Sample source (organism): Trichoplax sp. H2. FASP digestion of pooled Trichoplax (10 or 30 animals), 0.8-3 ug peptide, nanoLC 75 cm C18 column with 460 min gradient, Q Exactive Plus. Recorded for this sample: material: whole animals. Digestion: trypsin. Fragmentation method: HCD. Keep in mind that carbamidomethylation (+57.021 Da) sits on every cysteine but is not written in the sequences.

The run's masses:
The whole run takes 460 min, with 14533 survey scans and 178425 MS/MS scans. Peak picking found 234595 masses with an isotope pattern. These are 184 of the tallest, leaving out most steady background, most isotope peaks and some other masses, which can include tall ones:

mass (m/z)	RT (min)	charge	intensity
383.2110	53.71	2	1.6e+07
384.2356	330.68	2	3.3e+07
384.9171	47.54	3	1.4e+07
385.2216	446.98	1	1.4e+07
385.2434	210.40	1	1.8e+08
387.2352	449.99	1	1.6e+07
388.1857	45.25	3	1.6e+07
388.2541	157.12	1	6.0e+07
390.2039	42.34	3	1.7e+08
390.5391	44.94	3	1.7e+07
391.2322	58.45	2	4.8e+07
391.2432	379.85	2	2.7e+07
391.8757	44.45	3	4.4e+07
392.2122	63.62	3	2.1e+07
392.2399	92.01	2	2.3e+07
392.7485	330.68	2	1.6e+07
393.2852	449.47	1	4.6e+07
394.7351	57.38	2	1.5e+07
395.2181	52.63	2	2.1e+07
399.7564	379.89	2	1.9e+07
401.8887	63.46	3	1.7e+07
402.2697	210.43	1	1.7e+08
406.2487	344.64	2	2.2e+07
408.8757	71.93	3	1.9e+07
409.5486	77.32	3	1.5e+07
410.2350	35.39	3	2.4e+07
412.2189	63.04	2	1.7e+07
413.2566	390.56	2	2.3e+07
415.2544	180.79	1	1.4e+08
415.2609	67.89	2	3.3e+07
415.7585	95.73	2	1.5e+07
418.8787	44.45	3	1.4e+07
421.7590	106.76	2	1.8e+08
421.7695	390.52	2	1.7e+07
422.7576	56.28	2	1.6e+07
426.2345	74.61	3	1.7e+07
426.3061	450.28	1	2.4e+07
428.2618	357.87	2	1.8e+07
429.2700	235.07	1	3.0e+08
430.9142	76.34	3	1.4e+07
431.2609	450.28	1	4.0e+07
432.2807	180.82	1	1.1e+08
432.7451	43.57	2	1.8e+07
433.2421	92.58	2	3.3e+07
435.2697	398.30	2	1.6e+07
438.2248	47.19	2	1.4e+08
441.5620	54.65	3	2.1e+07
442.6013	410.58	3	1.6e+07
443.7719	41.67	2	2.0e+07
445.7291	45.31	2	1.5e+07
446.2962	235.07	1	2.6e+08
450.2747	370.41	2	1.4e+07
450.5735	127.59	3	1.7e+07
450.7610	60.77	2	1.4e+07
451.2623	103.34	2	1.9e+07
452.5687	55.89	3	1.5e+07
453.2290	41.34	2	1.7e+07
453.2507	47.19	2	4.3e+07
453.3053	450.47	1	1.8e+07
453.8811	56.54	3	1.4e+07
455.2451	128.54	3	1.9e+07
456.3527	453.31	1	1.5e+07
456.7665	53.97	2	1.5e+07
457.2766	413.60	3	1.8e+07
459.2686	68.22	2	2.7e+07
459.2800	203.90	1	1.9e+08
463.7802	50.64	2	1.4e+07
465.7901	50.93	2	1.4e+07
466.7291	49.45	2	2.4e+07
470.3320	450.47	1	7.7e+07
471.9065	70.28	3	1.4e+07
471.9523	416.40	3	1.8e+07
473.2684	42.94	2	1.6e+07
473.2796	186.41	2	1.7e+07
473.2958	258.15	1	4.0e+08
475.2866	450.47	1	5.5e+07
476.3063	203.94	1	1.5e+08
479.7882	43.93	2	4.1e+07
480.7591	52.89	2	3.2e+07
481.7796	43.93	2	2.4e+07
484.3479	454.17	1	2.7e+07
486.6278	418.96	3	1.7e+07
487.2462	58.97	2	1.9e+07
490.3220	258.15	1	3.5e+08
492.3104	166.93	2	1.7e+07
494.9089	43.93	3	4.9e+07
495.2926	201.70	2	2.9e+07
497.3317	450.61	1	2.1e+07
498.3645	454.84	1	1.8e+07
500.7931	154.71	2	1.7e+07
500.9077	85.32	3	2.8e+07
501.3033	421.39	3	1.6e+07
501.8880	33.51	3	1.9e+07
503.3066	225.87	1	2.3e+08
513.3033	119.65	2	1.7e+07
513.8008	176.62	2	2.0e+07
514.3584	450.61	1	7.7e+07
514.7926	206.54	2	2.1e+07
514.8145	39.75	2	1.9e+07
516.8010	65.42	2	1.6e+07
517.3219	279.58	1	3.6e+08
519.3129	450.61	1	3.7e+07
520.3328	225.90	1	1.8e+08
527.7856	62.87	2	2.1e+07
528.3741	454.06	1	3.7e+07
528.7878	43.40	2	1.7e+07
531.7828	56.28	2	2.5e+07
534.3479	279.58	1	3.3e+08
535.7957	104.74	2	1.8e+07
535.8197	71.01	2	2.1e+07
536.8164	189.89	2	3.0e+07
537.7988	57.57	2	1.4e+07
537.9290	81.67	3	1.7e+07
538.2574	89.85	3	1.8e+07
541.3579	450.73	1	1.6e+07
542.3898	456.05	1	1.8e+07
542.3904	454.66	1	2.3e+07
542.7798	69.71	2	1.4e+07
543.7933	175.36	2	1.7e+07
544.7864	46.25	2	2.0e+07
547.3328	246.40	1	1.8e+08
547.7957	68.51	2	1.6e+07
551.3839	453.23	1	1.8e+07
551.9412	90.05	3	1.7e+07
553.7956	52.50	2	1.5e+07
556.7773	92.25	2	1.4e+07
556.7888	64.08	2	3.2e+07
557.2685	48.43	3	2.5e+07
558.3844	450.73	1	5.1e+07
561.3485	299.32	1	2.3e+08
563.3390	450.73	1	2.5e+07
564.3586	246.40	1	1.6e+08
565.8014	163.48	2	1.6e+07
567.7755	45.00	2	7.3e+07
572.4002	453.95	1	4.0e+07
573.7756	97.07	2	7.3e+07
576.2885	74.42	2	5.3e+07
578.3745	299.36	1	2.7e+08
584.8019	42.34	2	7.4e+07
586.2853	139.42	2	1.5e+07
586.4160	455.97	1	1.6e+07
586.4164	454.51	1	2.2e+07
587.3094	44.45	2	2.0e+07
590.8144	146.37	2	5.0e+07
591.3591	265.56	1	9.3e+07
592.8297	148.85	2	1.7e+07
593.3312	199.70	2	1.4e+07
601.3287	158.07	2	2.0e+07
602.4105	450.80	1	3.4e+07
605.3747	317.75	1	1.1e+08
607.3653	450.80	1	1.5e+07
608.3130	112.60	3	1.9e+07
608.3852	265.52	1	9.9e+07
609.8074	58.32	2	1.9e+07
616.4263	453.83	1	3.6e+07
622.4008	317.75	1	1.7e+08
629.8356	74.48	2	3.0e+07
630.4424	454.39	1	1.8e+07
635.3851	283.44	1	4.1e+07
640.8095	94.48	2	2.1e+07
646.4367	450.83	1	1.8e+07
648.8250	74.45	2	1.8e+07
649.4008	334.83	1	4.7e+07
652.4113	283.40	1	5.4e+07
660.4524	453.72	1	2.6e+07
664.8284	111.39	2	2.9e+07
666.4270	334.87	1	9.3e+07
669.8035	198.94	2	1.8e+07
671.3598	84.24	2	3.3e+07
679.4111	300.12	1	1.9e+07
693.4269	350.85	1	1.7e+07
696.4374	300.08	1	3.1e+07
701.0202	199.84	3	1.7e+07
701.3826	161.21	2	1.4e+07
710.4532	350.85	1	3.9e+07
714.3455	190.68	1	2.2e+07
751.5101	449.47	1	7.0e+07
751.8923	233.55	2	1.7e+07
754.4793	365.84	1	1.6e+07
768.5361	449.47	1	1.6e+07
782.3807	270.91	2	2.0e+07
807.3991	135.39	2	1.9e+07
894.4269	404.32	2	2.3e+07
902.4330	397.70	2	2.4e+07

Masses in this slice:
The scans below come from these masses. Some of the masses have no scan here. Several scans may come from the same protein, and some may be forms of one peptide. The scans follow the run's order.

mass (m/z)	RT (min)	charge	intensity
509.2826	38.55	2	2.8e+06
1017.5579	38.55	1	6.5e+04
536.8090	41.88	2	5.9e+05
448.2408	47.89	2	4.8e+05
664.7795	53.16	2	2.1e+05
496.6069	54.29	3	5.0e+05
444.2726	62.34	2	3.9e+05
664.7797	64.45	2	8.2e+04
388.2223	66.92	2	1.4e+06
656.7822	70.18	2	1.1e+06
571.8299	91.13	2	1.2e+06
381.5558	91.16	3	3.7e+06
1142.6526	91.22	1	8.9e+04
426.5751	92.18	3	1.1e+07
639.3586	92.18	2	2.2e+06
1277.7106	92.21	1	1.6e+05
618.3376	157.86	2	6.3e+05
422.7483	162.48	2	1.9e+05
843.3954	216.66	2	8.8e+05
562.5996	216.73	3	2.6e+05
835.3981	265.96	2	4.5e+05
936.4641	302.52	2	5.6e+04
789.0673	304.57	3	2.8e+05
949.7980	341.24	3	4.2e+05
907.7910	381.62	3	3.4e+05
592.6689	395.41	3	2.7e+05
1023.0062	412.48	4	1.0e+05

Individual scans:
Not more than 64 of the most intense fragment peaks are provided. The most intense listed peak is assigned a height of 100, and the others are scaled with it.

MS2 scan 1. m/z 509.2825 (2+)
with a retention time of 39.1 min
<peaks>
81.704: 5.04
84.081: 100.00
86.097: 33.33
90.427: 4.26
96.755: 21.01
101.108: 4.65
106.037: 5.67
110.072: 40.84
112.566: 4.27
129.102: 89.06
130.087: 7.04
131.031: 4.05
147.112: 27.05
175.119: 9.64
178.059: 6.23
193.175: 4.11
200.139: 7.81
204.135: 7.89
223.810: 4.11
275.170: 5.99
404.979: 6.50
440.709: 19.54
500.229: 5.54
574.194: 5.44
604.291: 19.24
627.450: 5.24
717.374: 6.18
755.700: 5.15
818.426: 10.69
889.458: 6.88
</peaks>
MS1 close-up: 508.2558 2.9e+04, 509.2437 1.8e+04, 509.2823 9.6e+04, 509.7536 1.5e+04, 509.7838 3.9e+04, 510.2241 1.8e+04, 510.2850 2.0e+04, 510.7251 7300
Candidates, best first: {"KATLAEEAGK": "near certain, 99%"}
From: Retinol dehydrogenase 8 (TRIADDRAFT_63470, B3RJC7, Trichoplax adhaerens)
Marked peaks: 84.081: immonium K-NH3, 86.097: immonium L/I, 101.108: a1, 129.102: y1-H2O, 130.087: y1-NH3, 147.112: y1, 200.139: b2, 204.135: y2, 275.170: y3, 604.291: y6, 717.374: y7, 818.426: y8, 889.458: y9

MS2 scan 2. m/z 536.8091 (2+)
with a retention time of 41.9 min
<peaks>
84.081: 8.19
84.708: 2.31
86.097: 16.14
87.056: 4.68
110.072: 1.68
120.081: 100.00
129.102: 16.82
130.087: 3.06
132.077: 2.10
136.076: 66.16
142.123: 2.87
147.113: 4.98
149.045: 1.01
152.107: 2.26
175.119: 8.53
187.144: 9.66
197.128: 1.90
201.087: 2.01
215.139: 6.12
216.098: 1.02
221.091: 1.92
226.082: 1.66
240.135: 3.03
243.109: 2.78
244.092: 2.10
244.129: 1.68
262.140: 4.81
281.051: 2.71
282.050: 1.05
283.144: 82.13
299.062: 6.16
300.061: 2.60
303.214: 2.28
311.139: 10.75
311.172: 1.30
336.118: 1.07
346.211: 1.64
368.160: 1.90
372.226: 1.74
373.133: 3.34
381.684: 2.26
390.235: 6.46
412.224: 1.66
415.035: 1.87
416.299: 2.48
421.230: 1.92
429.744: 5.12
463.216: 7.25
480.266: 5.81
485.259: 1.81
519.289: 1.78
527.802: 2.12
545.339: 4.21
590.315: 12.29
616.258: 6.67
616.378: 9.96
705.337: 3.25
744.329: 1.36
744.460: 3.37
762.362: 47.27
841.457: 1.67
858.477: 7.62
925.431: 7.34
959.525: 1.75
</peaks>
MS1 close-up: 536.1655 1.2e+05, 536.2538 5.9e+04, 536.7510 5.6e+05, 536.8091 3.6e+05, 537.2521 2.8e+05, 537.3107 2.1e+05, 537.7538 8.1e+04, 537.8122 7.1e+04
Candidates, best first: {"LTNQAELKR": "near certain, 99%"}
From: 26S proteasome non-ATPase regulatory subunit 6 (TRIADDRAFT_18564, B3RI98, Trichoplax adhaerens)
Marked peaks: 84.081: immonium K-NH3, 86.097: immonium L/I, 87.056: immonium N, 175.119: y1, 187.144: a2, 197.128: b2-H2O, 215.139: b2, 303.214: y2, 311.172: b3-H2O, 416.299: y3, 421.230: y7-NH3^2, 429.744: y7^2, 480.266: y8^2, 527.802: parent-H2O^2, 545.339: y4, 616.378: y5, 841.457: y7-NH3, 858.477: y7, 959.525: y8
Likely also present: FYGDAEKDK/2 at m/z 536.75, with 147.113: y1, 262.140: y2, 311.139: b2, 368.160: b3, 390.235: y3, 590.315: y5, 705.337: y6, 762.362: y7, 925.431: y8

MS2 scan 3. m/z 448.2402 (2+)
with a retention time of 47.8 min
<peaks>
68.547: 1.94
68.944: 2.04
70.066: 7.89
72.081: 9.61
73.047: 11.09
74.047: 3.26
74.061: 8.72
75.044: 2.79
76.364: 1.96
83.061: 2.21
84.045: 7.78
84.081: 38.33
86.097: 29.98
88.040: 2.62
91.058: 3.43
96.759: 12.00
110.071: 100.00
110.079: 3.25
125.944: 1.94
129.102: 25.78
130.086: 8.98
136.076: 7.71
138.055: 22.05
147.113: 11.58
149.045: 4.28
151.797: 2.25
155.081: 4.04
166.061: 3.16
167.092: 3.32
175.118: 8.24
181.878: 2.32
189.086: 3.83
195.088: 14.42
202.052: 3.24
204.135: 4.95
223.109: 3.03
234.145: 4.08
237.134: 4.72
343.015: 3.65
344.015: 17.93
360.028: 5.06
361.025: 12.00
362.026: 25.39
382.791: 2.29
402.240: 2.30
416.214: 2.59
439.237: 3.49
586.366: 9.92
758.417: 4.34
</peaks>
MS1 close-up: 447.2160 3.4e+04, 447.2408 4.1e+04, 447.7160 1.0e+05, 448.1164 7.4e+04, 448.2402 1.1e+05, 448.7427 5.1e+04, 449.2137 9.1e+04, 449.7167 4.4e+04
Candidates, best first: {"HGDALLNR": "very likely, 95%"}
From: 26S proteasome non-ATPase regulatory subunit 6 (TRIADDRAFT_18564, B3RI98, Trichoplax adhaerens)
Marked peaks: 86.097: immonium L/I, 88.040: immonium D, 110.071: immonium H, 167.092: a2, 175.118: y1, 195.088: b2, 402.240: y3, 439.237: parent-H2O^2, 586.366: y5, 758.417: y7

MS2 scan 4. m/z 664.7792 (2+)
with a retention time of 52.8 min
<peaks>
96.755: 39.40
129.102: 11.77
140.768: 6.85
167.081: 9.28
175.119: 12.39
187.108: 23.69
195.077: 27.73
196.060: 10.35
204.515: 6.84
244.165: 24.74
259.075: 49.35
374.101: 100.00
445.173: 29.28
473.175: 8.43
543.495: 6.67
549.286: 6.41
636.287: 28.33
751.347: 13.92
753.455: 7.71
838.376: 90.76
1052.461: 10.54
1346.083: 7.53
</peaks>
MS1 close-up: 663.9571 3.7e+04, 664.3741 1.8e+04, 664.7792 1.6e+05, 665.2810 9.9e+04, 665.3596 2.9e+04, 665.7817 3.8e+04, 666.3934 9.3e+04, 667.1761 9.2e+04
Candidates, best first: {"EM[Oxidation]DVSSDSSVEK": "very likely, 90%"}
From: Retinol dehydrogenase 8 (TRIADDRAFT_63470, B3RJC7, Trichoplax adhaerens)
Marked peaks: 129.102: y1-H2O, 187.108: internal-VS, 259.075: b2-H2O, 374.101: b3-H2O, 473.175: b4-H2O, 549.286: y5, 751.347: y7, 838.376: y8, 1052.461: y10

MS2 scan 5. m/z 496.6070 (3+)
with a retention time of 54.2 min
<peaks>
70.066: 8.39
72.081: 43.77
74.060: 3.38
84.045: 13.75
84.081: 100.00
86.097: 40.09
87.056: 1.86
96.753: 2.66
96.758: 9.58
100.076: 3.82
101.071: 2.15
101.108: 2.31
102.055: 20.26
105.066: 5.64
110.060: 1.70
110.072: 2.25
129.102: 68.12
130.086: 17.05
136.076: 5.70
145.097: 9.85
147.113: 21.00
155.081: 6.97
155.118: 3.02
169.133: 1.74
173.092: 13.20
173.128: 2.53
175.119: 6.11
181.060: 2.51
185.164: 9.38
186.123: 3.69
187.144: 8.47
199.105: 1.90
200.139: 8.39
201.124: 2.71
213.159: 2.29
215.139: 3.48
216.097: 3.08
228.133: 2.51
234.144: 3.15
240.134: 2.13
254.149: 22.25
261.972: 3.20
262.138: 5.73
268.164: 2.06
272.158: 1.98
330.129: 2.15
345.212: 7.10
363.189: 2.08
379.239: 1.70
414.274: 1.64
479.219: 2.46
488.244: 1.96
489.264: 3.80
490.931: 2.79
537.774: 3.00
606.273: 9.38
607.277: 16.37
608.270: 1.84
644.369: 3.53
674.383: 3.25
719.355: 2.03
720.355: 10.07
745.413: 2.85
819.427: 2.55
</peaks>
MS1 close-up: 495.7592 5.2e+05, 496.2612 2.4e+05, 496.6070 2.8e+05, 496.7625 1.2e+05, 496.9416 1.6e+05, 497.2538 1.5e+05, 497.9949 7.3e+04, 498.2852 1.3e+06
Against scan 1, the neutral mass is about 470.25 Da heavier. Shared peaks include scan 1's b2 and y1. Moved by the same mass: scan 1's y2 to 674.383 (y6 here), y3 to 745.413 (y7 here).
Candidates, best first: {"KATLAEEAGKNLDK": "near certain, 99%"}
From: Retinol dehydrogenase 8 (TRIADDRAFT_63470, B3RJC7, Trichoplax adhaerens)
Marked peaks: 74.060: y1^2, 84.045: immonium E-H2O, 84.081: immonium K-NH3, 86.097: immonium L/I, 87.056: immonium N, 101.108: a1, 102.055: immonium E, 129.102: y1-H2O, 130.086: y1-NH3, 147.113: y1, 200.139: b2, 262.138: y2, 330.129: internal-AEE, 363.189: b7-H2O^2, 414.274: b4, 489.264: y4, 490.931: parent-NH3^3, 537.774: y10^2, 674.383: y6, 745.413: y7

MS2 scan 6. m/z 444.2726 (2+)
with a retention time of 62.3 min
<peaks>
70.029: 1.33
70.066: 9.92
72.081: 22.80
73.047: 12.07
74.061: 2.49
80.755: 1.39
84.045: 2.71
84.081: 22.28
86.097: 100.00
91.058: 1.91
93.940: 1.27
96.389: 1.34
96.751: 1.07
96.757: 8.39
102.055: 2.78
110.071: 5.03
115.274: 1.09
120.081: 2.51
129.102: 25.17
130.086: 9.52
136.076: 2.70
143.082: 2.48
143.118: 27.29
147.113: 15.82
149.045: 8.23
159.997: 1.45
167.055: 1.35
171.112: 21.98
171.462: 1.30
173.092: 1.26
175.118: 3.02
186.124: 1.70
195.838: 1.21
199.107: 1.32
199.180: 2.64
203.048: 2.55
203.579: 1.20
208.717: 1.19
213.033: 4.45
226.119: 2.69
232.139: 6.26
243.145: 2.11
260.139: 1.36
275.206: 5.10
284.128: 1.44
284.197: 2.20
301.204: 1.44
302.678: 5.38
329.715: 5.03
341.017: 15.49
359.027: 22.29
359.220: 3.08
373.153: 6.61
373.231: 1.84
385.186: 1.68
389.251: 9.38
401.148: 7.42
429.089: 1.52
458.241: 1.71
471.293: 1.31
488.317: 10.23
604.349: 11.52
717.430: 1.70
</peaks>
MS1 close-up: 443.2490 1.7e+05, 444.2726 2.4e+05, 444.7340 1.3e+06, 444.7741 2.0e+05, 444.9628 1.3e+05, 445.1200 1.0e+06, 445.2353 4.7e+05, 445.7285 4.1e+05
Candidates, best first: none found

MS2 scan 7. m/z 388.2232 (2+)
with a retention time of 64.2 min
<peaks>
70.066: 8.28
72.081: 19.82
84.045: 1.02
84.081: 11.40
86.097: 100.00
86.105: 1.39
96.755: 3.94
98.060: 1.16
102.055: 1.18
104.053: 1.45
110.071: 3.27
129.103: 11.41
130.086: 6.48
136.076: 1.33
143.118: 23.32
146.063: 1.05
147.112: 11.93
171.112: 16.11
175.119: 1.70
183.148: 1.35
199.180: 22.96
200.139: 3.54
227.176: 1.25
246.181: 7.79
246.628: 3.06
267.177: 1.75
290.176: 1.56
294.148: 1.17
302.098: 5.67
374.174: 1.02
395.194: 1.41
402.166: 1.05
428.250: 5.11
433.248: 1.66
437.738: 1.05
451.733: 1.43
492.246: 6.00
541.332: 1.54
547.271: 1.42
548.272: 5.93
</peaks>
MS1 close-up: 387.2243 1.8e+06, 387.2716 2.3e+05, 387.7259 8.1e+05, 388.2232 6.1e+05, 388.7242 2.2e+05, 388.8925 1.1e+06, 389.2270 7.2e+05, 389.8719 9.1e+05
Candidates, best first: {"AVLPTM[Oxidation]K": "near certain, 98%"}
From: Retinol dehydrogenase 8 (TRIADDRAFT_63470, B3RJC7, Trichoplax adhaerens)
Marked peaks: 70.066: immonium P, 72.081: immonium V, 84.081: immonium K-NH3, 86.097: immonium L/I, 104.053: immonium M, 129.103: y1-H2O, 130.086: y1-NH3, 143.118: a2, 147.112: y1, 171.112: b2, 246.628: y4^2, 294.148: y2, 395.194: y3, 428.250: y4-CH4SO, 492.246: y4, 541.332: y5-CH4SO

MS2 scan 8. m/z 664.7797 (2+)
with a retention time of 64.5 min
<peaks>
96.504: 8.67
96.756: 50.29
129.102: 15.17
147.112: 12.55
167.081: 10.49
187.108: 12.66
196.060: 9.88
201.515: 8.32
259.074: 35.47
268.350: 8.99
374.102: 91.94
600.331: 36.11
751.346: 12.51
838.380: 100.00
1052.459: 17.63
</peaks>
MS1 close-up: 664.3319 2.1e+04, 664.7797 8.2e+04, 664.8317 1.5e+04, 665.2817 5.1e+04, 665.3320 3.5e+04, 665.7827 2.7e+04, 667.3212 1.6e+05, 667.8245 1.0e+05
Same precursor as scan 4, but 12 min later. Recurring here: that scan's y7, y8 and y10.
Candidates, best first: {"EM[Oxidation]DVSSDSSVEK": "very likely, 90%"}
From: Retinol dehydrogenase 8 (TRIADDRAFT_63470, B3RJC7, Trichoplax adhaerens)
Marked peaks: 129.102: y1-H2O, 147.112: y1, 187.108: internal-VS, 259.074: b2-H2O, 374.102: b3-H2O, 751.346: y7, 838.380: y8, 1052.459: y10

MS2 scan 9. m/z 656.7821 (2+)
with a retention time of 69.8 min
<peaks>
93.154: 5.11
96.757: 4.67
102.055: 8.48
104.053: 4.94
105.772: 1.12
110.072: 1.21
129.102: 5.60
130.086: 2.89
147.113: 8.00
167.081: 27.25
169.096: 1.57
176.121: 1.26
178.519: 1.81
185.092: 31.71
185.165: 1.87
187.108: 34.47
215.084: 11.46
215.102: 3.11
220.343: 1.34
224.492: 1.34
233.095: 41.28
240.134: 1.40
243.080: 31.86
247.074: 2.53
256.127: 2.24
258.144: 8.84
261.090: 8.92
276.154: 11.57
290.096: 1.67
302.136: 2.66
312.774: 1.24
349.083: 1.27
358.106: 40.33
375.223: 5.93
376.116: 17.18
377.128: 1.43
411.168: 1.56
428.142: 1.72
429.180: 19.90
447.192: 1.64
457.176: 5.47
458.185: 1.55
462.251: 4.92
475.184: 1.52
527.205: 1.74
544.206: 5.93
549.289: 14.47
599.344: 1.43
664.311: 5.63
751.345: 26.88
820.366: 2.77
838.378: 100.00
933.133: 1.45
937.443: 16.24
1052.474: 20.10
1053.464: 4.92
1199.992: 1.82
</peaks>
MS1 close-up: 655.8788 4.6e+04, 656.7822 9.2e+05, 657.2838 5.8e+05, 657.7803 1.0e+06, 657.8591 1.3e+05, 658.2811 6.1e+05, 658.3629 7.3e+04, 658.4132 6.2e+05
Relative to scan 4, the neutral mass is about 15.99 Da lighter. Shared peaks include scan 4's y5, y7, y8 and y10.
Candidates, best first: {"EMDVSSDSSVEK": "near certain, 99%"}
From: Retinol dehydrogenase 8 (TRIADDRAFT_63470, B3RJC7, Trichoplax adhaerens)
Marked peaks: 102.055: a1, 104.053: immonium M, 129.102: y1-H2O, 130.086: y1-NH3, 147.113: y1, 169.096: internal-VS-H2O, 187.108: internal-VS, 215.102: internal-DV, 233.095: a2, 243.080: b2-H2O, 247.074: internal-MD, 258.144: y2-H2O, 261.090: b2, 276.154: y2, 290.096: internal-SSD, 302.136: internal-DVS, 358.106: b3-H2O, 375.223: y3, 376.116: b3, 377.128: internal-SSDS, 447.192: a4, 457.176: b4-H2O, 462.251: y4, 475.184: b4, 544.206: b5-H2O, 549.289: y5, 664.311: y6, 751.345: y7, 820.366: y8-H2O, 838.378: y8, 937.443: y9, 1052.474: y10

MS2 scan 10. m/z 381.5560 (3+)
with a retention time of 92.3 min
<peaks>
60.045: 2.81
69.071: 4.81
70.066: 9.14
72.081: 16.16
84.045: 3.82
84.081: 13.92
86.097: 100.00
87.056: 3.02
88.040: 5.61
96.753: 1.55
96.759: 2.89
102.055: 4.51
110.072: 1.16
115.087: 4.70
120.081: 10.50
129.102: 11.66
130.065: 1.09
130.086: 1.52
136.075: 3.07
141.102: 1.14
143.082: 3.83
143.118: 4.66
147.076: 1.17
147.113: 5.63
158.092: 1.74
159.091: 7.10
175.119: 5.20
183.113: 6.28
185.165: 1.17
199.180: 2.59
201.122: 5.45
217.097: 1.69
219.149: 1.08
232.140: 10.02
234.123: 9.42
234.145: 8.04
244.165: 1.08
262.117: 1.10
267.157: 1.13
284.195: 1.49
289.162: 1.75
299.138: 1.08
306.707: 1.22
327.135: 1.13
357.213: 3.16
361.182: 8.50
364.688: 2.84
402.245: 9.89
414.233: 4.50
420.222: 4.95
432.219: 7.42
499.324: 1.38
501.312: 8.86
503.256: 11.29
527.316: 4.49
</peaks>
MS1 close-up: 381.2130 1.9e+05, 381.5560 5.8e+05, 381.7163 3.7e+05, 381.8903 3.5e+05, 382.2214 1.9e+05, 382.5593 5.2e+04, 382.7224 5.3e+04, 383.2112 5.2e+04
Candidates, best first: {"AVKDIIAAEGR": "near certain, 99%"}
From: Retinol dehydrogenase 8 (TRIADDRAFT_63470, B3RJC7, Trichoplax adhaerens)
Marked peaks: 72.081: immonium V, 84.045: immonium E-H2O, 84.081: immonium K-NH3, 86.097: immonium L/I, 88.040: immonium D, 102.055: immonium E, 115.087: internal-AA-CO, 141.102: b3-H2O^2, 143.082: internal-AA, 143.118: a2, 158.092: y1-NH3, 175.119: y1, 232.140: y2, 357.213: internal-KDI, 361.182: y3, 414.233: b4, 432.219: y4, 499.324: a5, 503.256: y5, 527.316: b5

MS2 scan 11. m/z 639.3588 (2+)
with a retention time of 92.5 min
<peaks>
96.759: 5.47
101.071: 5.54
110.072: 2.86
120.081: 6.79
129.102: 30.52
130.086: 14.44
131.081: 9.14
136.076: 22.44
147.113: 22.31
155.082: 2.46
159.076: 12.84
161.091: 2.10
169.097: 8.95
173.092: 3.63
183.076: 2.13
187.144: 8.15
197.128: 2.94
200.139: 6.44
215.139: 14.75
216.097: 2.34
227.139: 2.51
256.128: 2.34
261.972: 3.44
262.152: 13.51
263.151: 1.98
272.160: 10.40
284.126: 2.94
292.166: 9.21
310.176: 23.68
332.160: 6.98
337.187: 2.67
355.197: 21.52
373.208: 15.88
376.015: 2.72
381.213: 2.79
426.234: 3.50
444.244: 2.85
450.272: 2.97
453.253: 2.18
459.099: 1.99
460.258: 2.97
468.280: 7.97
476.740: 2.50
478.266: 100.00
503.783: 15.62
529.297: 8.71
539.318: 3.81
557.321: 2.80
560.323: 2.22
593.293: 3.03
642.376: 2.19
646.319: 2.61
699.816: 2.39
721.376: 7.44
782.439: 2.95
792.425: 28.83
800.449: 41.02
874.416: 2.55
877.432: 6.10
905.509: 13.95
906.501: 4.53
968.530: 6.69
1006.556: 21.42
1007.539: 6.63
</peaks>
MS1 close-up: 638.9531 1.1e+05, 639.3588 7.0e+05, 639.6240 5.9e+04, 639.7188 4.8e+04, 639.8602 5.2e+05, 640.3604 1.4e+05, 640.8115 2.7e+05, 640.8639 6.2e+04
Candidates, best first: {"SAITLAKDPAYK": "near certain, 99%"}
From: Retinol dehydrogenase 8 (TRIADDRAFT_63470, B3RJC7, Trichoplax adhaerens)
Marked peaks: 129.102: y1-H2O, 130.086: y1-NH3, 131.081: a2, 136.076: immonium Y, 147.113: y1, 159.076: b2, 169.097: internal-PA, 187.144: internal-IT-CO, 197.128: internal-IT-H2O, 200.139: internal-AK, 215.139: internal-IT, 272.160: b3, 284.126: internal-DPA, 292.166: y2-H2O, 310.176: y2, 332.160: internal-PAY, 355.197: b4-H2O, 373.208: b4, 381.213: y3, 453.253: y8^2, 460.258: y4-H2O, 468.280: b5-H2O, 478.266: y4, 503.783: y9^2, 539.318: b6-H2O, 560.323: y10^2, 593.293: y5, 782.439: b8-H2O, 792.425: y7, 800.449: b8, 905.509: y8, 1006.556: y9

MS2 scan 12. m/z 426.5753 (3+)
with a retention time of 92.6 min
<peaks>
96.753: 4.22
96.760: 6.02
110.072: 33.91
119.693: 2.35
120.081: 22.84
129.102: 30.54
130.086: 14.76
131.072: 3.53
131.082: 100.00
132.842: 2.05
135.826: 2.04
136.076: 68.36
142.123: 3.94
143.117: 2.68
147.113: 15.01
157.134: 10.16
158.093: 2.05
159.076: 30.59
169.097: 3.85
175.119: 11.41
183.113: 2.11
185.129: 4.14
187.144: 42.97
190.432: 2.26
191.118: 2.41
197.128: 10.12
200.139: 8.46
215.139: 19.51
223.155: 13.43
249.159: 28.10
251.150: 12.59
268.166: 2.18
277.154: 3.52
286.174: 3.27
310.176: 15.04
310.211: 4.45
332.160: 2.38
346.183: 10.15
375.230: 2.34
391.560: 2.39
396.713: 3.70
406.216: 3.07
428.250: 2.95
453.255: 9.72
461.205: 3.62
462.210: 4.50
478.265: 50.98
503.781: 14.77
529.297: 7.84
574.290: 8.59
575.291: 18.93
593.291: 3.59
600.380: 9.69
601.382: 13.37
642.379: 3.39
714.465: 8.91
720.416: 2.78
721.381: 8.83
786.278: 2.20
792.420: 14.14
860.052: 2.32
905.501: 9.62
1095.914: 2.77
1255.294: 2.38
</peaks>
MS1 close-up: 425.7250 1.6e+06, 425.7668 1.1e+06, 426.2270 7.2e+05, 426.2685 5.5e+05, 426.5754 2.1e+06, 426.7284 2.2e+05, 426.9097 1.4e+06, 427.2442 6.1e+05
Same neutral mass as scan 11, in a different charge state and at about the same time. The peaks in common include scan 11's y1, y2, y4, y5, y7, y8, y8^2 and y9^2.
Candidates, best first: {"SAITLAKDPAYK": "near certain, 99%"}
From: Retinol dehydrogenase 8 (TRIADDRAFT_63470, B3RJC7, Trichoplax adhaerens)
Marked peaks: 129.102: y1-H2O, 130.086: y1-NH3, 131.082: a2, 136.076: immonium Y, 147.113: y1, 157.134: internal-AI-CO, 159.076: b2, 169.097: internal-PA, 185.129: internal-AI, 187.144: internal-IT-CO, 197.128: internal-IT-H2O, 200.139: internal-AK, 215.139: internal-IT, 268.166: internal-AIT-H2O, 286.174: internal-AIT, 310.176: y2, 332.160: internal-PAY, 396.713: y7^2, 428.250: internal-LAKD, 453.255: y8^2, 478.265: y4, 503.781: y9^2, 575.291: y5-H2O, 593.291: y5, 721.381: y6, 792.420: y7, 905.501: y8

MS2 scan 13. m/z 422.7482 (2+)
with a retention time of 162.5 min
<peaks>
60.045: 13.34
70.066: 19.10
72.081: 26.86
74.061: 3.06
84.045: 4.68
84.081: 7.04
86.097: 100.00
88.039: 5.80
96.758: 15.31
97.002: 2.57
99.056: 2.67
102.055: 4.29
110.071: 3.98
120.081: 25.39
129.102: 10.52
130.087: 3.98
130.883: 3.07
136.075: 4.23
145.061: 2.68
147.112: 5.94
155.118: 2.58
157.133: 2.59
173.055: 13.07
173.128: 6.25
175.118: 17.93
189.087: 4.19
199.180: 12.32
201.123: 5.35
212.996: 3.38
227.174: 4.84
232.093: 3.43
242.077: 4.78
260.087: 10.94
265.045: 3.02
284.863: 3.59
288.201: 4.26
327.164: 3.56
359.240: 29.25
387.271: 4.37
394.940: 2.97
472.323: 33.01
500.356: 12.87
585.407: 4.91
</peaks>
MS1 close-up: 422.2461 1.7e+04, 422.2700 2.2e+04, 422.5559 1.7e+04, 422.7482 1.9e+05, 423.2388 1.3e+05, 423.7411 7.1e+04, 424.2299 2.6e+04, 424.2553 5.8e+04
Candidates, best first: {"DGSLIALR": "near certain, 99%"}
From: 26S proteasome non-ATPase regulatory subunit 6 (TRIADDRAFT_18564, B3RI98, Trichoplax adhaerens)
Marked peaks: 60.045: immonium S, 86.097: immonium L/I, 88.039: a1, 145.061: a2, 173.055: b2, 173.128: internal-SL-CO, 175.118: y1, 199.180: internal-LI-CO, 201.123: internal-SL, 227.174: internal-LI, 232.093: a3, 242.077: b3-H2O, 260.087: b3, 288.201: y2, 359.240: y3, 472.323: y4, 585.407: y5

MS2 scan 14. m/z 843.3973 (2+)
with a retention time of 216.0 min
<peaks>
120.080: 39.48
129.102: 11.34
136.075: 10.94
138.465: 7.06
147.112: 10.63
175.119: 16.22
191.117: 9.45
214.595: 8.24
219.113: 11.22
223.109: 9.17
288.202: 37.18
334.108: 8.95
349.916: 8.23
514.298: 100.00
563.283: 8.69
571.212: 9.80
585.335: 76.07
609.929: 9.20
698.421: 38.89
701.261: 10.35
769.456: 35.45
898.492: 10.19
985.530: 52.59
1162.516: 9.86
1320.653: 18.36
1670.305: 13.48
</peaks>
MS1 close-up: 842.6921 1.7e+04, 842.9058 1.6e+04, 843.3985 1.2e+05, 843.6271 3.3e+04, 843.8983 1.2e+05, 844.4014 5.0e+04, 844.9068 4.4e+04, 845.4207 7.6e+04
Candidates, best first: {"FAM[Oxidation]DGYSEALAPELR": "near certain, 99%"}
From: Retinol dehydrogenase 8 (TRIADDRAFT_63470, B3RJC7, Trichoplax adhaerens)
Marked peaks: 120.080: immonium F, 136.075: immonium Y, 175.119: y1, 191.117: a2, 219.113: b2, 288.202: y2, 334.108: internal-AM[Oxidation]D, 514.298: y4, 585.335: y5, 698.421: y6, 701.261: b6, 769.456: y7, 898.492: y8, 985.530: y9, 1320.653: y12

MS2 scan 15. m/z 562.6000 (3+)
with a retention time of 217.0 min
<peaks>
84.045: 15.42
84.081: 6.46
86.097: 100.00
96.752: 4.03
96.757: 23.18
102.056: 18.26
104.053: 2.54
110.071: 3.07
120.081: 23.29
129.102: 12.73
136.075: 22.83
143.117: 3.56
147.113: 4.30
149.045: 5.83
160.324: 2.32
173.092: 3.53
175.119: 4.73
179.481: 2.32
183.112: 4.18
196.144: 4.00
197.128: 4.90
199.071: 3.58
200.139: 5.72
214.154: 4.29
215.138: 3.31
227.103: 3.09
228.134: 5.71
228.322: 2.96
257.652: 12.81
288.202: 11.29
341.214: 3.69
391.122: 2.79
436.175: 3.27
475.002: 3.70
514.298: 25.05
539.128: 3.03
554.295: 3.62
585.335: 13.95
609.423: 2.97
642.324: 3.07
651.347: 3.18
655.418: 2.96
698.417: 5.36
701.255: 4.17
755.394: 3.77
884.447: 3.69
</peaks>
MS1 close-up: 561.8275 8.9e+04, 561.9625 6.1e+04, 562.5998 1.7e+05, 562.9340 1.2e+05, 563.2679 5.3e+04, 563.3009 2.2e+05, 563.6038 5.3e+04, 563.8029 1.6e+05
Same neutral mass as scan 14, at another charge. Recurring here: scan 14's b6, y1, y2, y4, y5 and y6.
Candidates, best first: {"FAM[Oxidation]DGYSEALAPELR": "very likely, 90%"}
From: Retinol dehydrogenase 8 (TRIADDRAFT_63470, B3RJC7, Trichoplax adhaerens)
Marked peaks: 84.045: immonium E-H2O, 86.097: immonium L/I, 102.056: immonium E, 104.053: immonium M, 120.081: immonium F, 136.075: immonium Y, 175.119: y1, 227.103: internal-PE, 257.652: y4^2, 288.202: y2, 514.298: y4, 585.335: y5, 698.417: y6, 701.255: b6

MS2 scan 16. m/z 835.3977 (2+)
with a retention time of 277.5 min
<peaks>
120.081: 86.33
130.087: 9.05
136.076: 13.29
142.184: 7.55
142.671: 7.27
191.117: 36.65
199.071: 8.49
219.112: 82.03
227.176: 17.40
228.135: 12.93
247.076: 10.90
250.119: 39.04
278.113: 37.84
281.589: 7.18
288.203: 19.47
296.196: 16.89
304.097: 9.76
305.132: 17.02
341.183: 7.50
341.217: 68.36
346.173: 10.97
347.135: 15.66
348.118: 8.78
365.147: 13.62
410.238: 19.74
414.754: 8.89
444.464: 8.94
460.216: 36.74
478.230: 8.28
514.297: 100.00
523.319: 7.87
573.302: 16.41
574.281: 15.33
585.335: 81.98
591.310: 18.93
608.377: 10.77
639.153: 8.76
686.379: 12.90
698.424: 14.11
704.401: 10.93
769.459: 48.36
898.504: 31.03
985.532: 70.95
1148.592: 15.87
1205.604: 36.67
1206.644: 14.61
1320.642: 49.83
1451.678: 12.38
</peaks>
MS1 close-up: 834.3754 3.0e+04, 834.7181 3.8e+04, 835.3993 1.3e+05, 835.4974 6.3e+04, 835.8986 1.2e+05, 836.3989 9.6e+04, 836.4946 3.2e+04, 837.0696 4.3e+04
Against scan 15, the neutral mass is about 16.00 Da lighter. The peaks in common include scan 15's y2, y4, y5 and y6.
Candidates, best first: {"FAMDGYSEALAPELR": "near certain, 99%"}
From: Retinol dehydrogenase 8 (TRIADDRAFT_63470, B3RJC7, Trichoplax adhaerens)
Marked peaks: 120.081: immonium F, 136.076: immonium Y, 191.117: a2, 219.112: b2, 247.076: internal-MD, 288.203: y2, 304.097: internal-MDG, 514.297: y4, 585.335: y5, 698.424: y6, 769.459: y7, 898.504: y8, 985.532: y9, 1148.592: y10, 1205.604: y11, 1320.642: y12, 1451.678: y13

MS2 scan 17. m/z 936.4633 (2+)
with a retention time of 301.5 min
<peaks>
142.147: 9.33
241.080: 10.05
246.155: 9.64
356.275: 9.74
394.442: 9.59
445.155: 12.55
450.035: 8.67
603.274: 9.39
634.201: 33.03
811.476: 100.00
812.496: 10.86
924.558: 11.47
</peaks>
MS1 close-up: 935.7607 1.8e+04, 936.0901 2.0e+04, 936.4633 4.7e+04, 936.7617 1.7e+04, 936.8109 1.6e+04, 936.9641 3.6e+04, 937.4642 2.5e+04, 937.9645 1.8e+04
Candidates, best first: {"[Acetyl]-M[Oxidation]EEEGLSNIPNLQIAR": "very likely, 90%"}
From: 26S proteasome non-ATPase regulatory subunit 6 (TRIADDRAFT_18564, B3RI98, Trichoplax adhaerens)
Marked peaks: 246.155: y2, 445.155: internal-EEEG, 634.201: b5, 811.476: y7, 924.558: y8

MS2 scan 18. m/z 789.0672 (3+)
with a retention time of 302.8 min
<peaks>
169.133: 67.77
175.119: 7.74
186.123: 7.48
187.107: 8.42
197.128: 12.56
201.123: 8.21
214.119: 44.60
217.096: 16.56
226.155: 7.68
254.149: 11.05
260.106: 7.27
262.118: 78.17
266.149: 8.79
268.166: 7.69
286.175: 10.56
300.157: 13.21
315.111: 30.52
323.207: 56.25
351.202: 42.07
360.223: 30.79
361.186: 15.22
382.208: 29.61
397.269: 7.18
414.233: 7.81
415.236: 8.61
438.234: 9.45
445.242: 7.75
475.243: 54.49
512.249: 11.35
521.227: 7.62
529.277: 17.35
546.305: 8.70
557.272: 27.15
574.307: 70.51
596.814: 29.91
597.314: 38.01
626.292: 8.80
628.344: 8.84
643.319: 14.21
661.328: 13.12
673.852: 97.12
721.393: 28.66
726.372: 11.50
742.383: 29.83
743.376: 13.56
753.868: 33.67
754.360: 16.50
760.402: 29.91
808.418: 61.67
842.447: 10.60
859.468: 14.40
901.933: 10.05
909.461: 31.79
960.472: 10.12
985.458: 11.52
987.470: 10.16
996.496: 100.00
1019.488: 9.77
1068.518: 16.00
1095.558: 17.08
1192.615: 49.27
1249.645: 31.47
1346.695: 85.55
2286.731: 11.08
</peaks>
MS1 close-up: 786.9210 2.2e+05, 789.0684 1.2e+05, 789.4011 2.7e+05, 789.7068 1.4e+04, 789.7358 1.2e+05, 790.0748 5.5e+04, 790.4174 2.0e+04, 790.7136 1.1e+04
Candidates, best first: {"FNVNVSVVCPGPVSTSFVDNVK": "near certain, 99%"}
From: Retinol dehydrogenase 8 (TRIADDRAFT_63470, B3RJC7, Trichoplax adhaerens)
Marked peaks: 169.133: internal-PV-CO, 186.123: internal-NV-CO, 187.107: internal-VS, 197.128: internal-PV, 214.119: internal-NV, 254.149: internal-GPV, 260.106: internal-VC, 262.118: b2, 268.166: internal-VSV-H2O, 286.175: internal-VSV, 315.111: internal-CPG, 351.202: internal-PGPV, 360.223: y3, 361.186: b3, 438.234: internal-PGPVS, 475.243: y4, 546.305: a5, 557.272: b5-NH3, 574.307: b5, 596.814: y11^2, 597.314: y11^2 M+1, 643.319: b6-H2O, 661.328: b6, 673.852: y13^2, 721.393: y6, 742.383: b7-H2O, 743.376: b7-NH3, 753.868: y14^2, 760.402: b7, 808.418: y7, 842.447: b8-NH3, 859.468: b8, 909.461: y8, 996.496: y9, 1019.488: b9, 1095.558: y10, 1192.615: y11, 1249.645: y12, 1346.695: y13

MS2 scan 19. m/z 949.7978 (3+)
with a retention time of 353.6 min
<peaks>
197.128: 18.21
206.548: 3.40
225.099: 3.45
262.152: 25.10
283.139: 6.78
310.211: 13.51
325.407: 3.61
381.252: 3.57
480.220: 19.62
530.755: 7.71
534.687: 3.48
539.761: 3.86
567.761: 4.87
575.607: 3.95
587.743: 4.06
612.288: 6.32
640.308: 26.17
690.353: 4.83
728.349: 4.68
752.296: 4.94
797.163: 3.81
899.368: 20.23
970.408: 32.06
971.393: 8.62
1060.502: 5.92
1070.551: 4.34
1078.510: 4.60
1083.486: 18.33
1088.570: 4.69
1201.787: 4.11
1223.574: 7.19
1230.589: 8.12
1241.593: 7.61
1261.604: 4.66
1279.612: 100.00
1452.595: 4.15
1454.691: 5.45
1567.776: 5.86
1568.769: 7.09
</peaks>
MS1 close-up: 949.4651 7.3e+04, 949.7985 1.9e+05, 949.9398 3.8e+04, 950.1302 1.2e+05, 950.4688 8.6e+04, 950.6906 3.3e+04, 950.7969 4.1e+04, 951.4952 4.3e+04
Candidates, best first: unknown

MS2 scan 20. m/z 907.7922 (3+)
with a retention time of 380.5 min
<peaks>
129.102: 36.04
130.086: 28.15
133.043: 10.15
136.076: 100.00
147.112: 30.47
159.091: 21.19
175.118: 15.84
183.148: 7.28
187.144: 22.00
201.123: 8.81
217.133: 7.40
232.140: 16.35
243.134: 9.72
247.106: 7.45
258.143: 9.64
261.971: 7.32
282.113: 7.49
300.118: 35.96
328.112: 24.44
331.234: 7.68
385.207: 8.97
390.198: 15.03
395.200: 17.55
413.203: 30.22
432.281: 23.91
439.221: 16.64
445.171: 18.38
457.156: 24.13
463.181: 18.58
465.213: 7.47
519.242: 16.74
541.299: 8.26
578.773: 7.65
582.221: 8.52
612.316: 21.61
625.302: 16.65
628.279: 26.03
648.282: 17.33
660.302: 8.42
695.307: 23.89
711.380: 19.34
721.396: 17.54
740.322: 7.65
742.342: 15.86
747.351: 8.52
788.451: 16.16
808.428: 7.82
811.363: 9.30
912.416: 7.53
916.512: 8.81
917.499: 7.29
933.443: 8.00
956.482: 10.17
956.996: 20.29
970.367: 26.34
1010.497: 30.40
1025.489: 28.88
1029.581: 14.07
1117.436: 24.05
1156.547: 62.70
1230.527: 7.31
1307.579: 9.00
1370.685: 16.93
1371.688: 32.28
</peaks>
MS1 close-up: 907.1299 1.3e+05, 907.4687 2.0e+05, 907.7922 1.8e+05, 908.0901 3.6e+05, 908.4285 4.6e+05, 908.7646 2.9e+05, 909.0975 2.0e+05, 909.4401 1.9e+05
Candidates, best first: {"SGHIINVSSLGGCIAVPFNAVYCASK": "very likely, 90%"}
From: Retinol dehydrogenase 8 (TRIADDRAFT_63470, B3RJC7, Trichoplax adhaerens)
Marked peaks: 129.102: y1-H2O, 130.086: y1-NH3, 133.043: immonium C(cam), 136.076: immonium Y, 147.112: y1, 258.143: internal-SLG, 395.200: b4, 439.221: b9-H2O^2, 465.213: y4, 578.773: y10^2, 628.279: y5, 711.380: y13-H2O^2, 721.396: b7, 808.428: b8, 912.416: y8, 1156.547: y10

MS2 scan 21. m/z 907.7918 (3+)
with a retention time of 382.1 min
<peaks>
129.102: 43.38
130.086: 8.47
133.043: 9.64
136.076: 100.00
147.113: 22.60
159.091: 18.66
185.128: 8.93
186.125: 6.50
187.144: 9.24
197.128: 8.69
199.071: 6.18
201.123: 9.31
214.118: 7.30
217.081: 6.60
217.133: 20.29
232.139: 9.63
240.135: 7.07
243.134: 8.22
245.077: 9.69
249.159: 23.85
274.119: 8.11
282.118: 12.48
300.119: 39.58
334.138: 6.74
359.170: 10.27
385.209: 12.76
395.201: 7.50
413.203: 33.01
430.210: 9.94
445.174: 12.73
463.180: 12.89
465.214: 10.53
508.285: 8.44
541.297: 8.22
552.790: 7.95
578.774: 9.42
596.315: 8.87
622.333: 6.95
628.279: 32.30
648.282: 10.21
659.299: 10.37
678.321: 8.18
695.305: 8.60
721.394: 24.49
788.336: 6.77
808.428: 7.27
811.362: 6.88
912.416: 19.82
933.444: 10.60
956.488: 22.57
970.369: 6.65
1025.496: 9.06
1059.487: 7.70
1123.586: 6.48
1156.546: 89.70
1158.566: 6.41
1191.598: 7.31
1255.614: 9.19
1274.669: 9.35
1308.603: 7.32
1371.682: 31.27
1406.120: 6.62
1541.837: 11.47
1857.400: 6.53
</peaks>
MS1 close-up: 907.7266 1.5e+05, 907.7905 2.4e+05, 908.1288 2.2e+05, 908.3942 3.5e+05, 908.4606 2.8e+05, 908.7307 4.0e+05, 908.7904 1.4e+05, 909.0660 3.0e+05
Same precursor as scan 20, but 2 min later. Shared peaks include that scan's b7, b8, y1, y4, y5, y8, y10 and y10^2.
Candidates, best first: {"SGHIINVSSLGGCIAVPFNAVYCASK": "near certain, 99%"}
From: Retinol dehydrogenase 8 (TRIADDRAFT_63470, B3RJC7, Trichoplax adhaerens)
Marked peaks: 129.102: y1-H2O, 130.086: y1-NH3, 133.043: immonium C(cam), 136.076: immonium Y, 147.113: y1, 185.128: internal-IA, 186.125: internal-NV-CO, 197.128: internal-VP, 201.123: internal-SL, 214.118: internal-NV, 274.119: internal-CI, 282.118: b3, 359.170: internal-PFN, 395.201: b4, 430.210: internal-PFNA, 465.214: y4, 508.285: b5, 552.790: b12-H2O^2, 578.774: y10^2, 622.333: b6, 628.279: y5, 721.394: b7, 808.428: b8, 912.416: y8, 1059.487: y9, 1156.546: y10, 1255.614: y11

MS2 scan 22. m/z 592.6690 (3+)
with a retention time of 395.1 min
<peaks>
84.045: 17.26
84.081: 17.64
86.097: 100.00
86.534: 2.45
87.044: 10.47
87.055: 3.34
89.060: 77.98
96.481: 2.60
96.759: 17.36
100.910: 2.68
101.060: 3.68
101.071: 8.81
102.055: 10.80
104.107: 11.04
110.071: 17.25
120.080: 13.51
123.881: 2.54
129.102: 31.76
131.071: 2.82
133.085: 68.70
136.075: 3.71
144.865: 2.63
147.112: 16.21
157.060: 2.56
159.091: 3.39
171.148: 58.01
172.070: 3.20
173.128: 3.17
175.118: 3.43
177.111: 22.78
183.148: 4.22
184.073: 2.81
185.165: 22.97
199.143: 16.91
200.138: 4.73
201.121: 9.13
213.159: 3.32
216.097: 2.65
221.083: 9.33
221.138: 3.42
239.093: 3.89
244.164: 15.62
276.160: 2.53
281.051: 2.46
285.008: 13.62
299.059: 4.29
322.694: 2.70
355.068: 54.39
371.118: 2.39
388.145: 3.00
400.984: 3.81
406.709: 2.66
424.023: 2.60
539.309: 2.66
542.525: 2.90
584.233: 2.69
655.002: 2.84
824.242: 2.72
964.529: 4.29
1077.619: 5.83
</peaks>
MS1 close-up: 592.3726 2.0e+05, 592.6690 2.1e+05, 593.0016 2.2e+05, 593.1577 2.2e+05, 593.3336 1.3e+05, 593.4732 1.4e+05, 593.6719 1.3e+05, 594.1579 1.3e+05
Candidates, best first: {"VVNGSEILEVLHELPK": "toss-up, 50%"}
From: 26S proteasome non-ATPase regulatory subunit 6 (TRIADDRAFT_18564, B3RI98, Trichoplax adhaerens), if the peptide is right
Marked peaks: 84.045: immonium E-H2O, 84.081: immonium K-NH3, 86.097: immonium L/I, 87.055: immonium N, 102.055: immonium E, 110.071: immonium H, 129.102: y1-H2O, 147.112: y1, 171.148: a2, 199.143: b2, 244.164: y2, 388.145: internal-NGSE, 539.309: y9^2, 964.529: y8, 1077.619: y9

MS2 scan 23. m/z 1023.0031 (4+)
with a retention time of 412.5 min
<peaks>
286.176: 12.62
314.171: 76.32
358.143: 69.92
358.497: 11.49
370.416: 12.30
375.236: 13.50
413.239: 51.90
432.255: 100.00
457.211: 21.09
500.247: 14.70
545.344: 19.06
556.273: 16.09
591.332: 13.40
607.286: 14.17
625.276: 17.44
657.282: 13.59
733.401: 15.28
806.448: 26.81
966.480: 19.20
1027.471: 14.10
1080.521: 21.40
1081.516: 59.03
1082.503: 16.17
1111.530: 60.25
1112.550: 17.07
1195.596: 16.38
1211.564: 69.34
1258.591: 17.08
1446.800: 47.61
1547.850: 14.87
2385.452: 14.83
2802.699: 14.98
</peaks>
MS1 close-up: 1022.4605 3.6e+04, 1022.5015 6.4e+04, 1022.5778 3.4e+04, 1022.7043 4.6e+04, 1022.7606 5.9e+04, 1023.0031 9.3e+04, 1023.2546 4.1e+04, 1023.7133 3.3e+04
Candidates, best first: {"VDVVINNAGQGLFHPNETLPMEVAESIMNCNFLGTVR via the M+3 peak": "likely, 65%", "VDVVIN[Deamidated]NAGQGLFHPNETLPMEVAESIMNCNFLGTVR via the M+2 peak": "long shot, 5%", "VDVVINNAGQGLFHPN[Deamidated]ETLPMEVAESIMNCNFLGTVR via the M+2 peak": "long shot, 5%", "VDVVINN[Deamidated]AGQGLFHPNETLPMEVAESIMNCNFLGTVR via the M+2 peak": "long shot, 5%"}
The 1 Da shift has two readings: isotope or deamidation.
From: Retinol dehydrogenase 8 (TRIADDRAFT_63470, B3RJC7, Trichoplax adhaerens)
Marked peaks for the leading candidate: 286.176: a3, 314.171: b3, 358.143: internal-PME, 375.236: y3, 413.239: b4, 432.255: y4, 457.211: internal-PMEV, 545.344: y5, 806.448: y7, 966.480: y8, 1080.521: y9, 1081.516: y9 M+1, 1082.503: y19-NH3^2, 1111.530: y30^3, 1211.564: y10

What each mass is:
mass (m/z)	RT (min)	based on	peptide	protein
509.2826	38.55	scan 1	KATLAEEAGK	Retinol dehydrogenase 8 (B3RJC7)
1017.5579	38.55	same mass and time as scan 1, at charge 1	KATLAEEAGK	Retinol dehydrogenase 8 (B3RJC7)
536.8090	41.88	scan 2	LTNQAELKR	26S proteasome non-ATPase regulatory subunit 6 (B3RI98)
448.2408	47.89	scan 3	HGDALLNR	26S proteasome non-ATPase regulatory subunit 6 (B3RI98)
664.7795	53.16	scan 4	EM[Oxidation]DVSSDSSVEK	Retinol dehydrogenase 8 (B3RJC7)
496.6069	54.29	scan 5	KATLAEEAGKNLDK	Retinol dehydrogenase 8 (B3RJC7)
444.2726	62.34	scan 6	not assigned	-
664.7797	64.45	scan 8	EM[Oxidation]DVSSDSSVEK	Retinol dehydrogenase 8 (B3RJC7)
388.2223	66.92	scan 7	AVLPTM[Oxidation]K	Retinol dehydrogenase 8 (B3RJC7)
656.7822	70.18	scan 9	EMDVSSDSSVEK	Retinol dehydrogenase 8 (B3RJC7)
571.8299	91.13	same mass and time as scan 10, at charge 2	AVKDIIAAEGR	Retinol dehydrogenase 8 (B3RJC7)
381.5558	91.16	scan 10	AVKDIIAAEGR	Retinol dehydrogenase 8 (B3RJC7)
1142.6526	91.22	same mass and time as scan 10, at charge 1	AVKDIIAAEGR	Retinol dehydrogenase 8 (B3RJC7)
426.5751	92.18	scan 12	SAITLAKDPAYK	Retinol dehydrogenase 8 (B3RJC7)
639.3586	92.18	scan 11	SAITLAKDPAYK	Retinol dehydrogenase 8 (B3RJC7)
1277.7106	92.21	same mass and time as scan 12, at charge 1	SAITLAKDPAYK	Retinol dehydrogenase 8 (B3RJC7)
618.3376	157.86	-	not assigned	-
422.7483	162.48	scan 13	DGSLIALR	26S proteasome non-ATPase regulatory subunit 6 (B3RI98)
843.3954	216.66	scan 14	FAM[Oxidation]DGYSEALAPELR	Retinol dehydrogenase 8 (B3RJC7)
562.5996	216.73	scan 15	FAM[Oxidation]DGYSEALAPELR	Retinol dehydrogenase 8 (B3RJC7)
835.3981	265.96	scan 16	FAMDGYSEALAPELR	Retinol dehydrogenase 8 (B3RJC7)
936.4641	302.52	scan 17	[Acetyl]-M[Oxidation]EEEGLSNIPNLQIAR	26S proteasome non-ATPase regulatory subunit 6 (B3RI98)
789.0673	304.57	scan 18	FNVNVSVVCPGPVSTSFVDNVK	Retinol dehydrogenase 8 (B3RJC7)
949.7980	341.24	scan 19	not assigned	-
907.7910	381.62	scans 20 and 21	SGHIINVSSLGGCIAVPFNAVYCASK	Retinol dehydrogenase 8 (B3RJC7)
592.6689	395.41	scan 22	VVNGSEILEVLHELPK (uncertain)	26S proteasome non-ATPase regulatory subunit 6 (B3RI98), if the peptide is right
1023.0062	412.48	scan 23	VDVVINNAGQGLFHPNETLPMEVAESIMNCNFLGTVR via the M+3 peak (uncertain)	Retinol dehydrogenase 8 (B3RJC7)

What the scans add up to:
- Scans 1, 4, 5, 7, 8, 9, 10, 11, 12, 14, 15, 16, 18, 20, 21 and 23: 10 peptides of Retinol dehydrogenase 8 (TRIADDRAFT_63470, B3RJC7, Trichoplax adhaerens). These scans cover residues 18-29, 40-53, 59-118, 122-128, 132-172 and 174-195 of its 292 residues.
- Scans 2, 3, 13 and 17: 4 peptides of 26S proteasome non-ATPase regulatory subunit 6 (TRIADDRAFT_18564, B3RI98, Trichoplax adhaerens). These scans cover residues 1-16, 72-80, 115-122 and 369-376 of its 386 residues. Scan 22 may belong here too.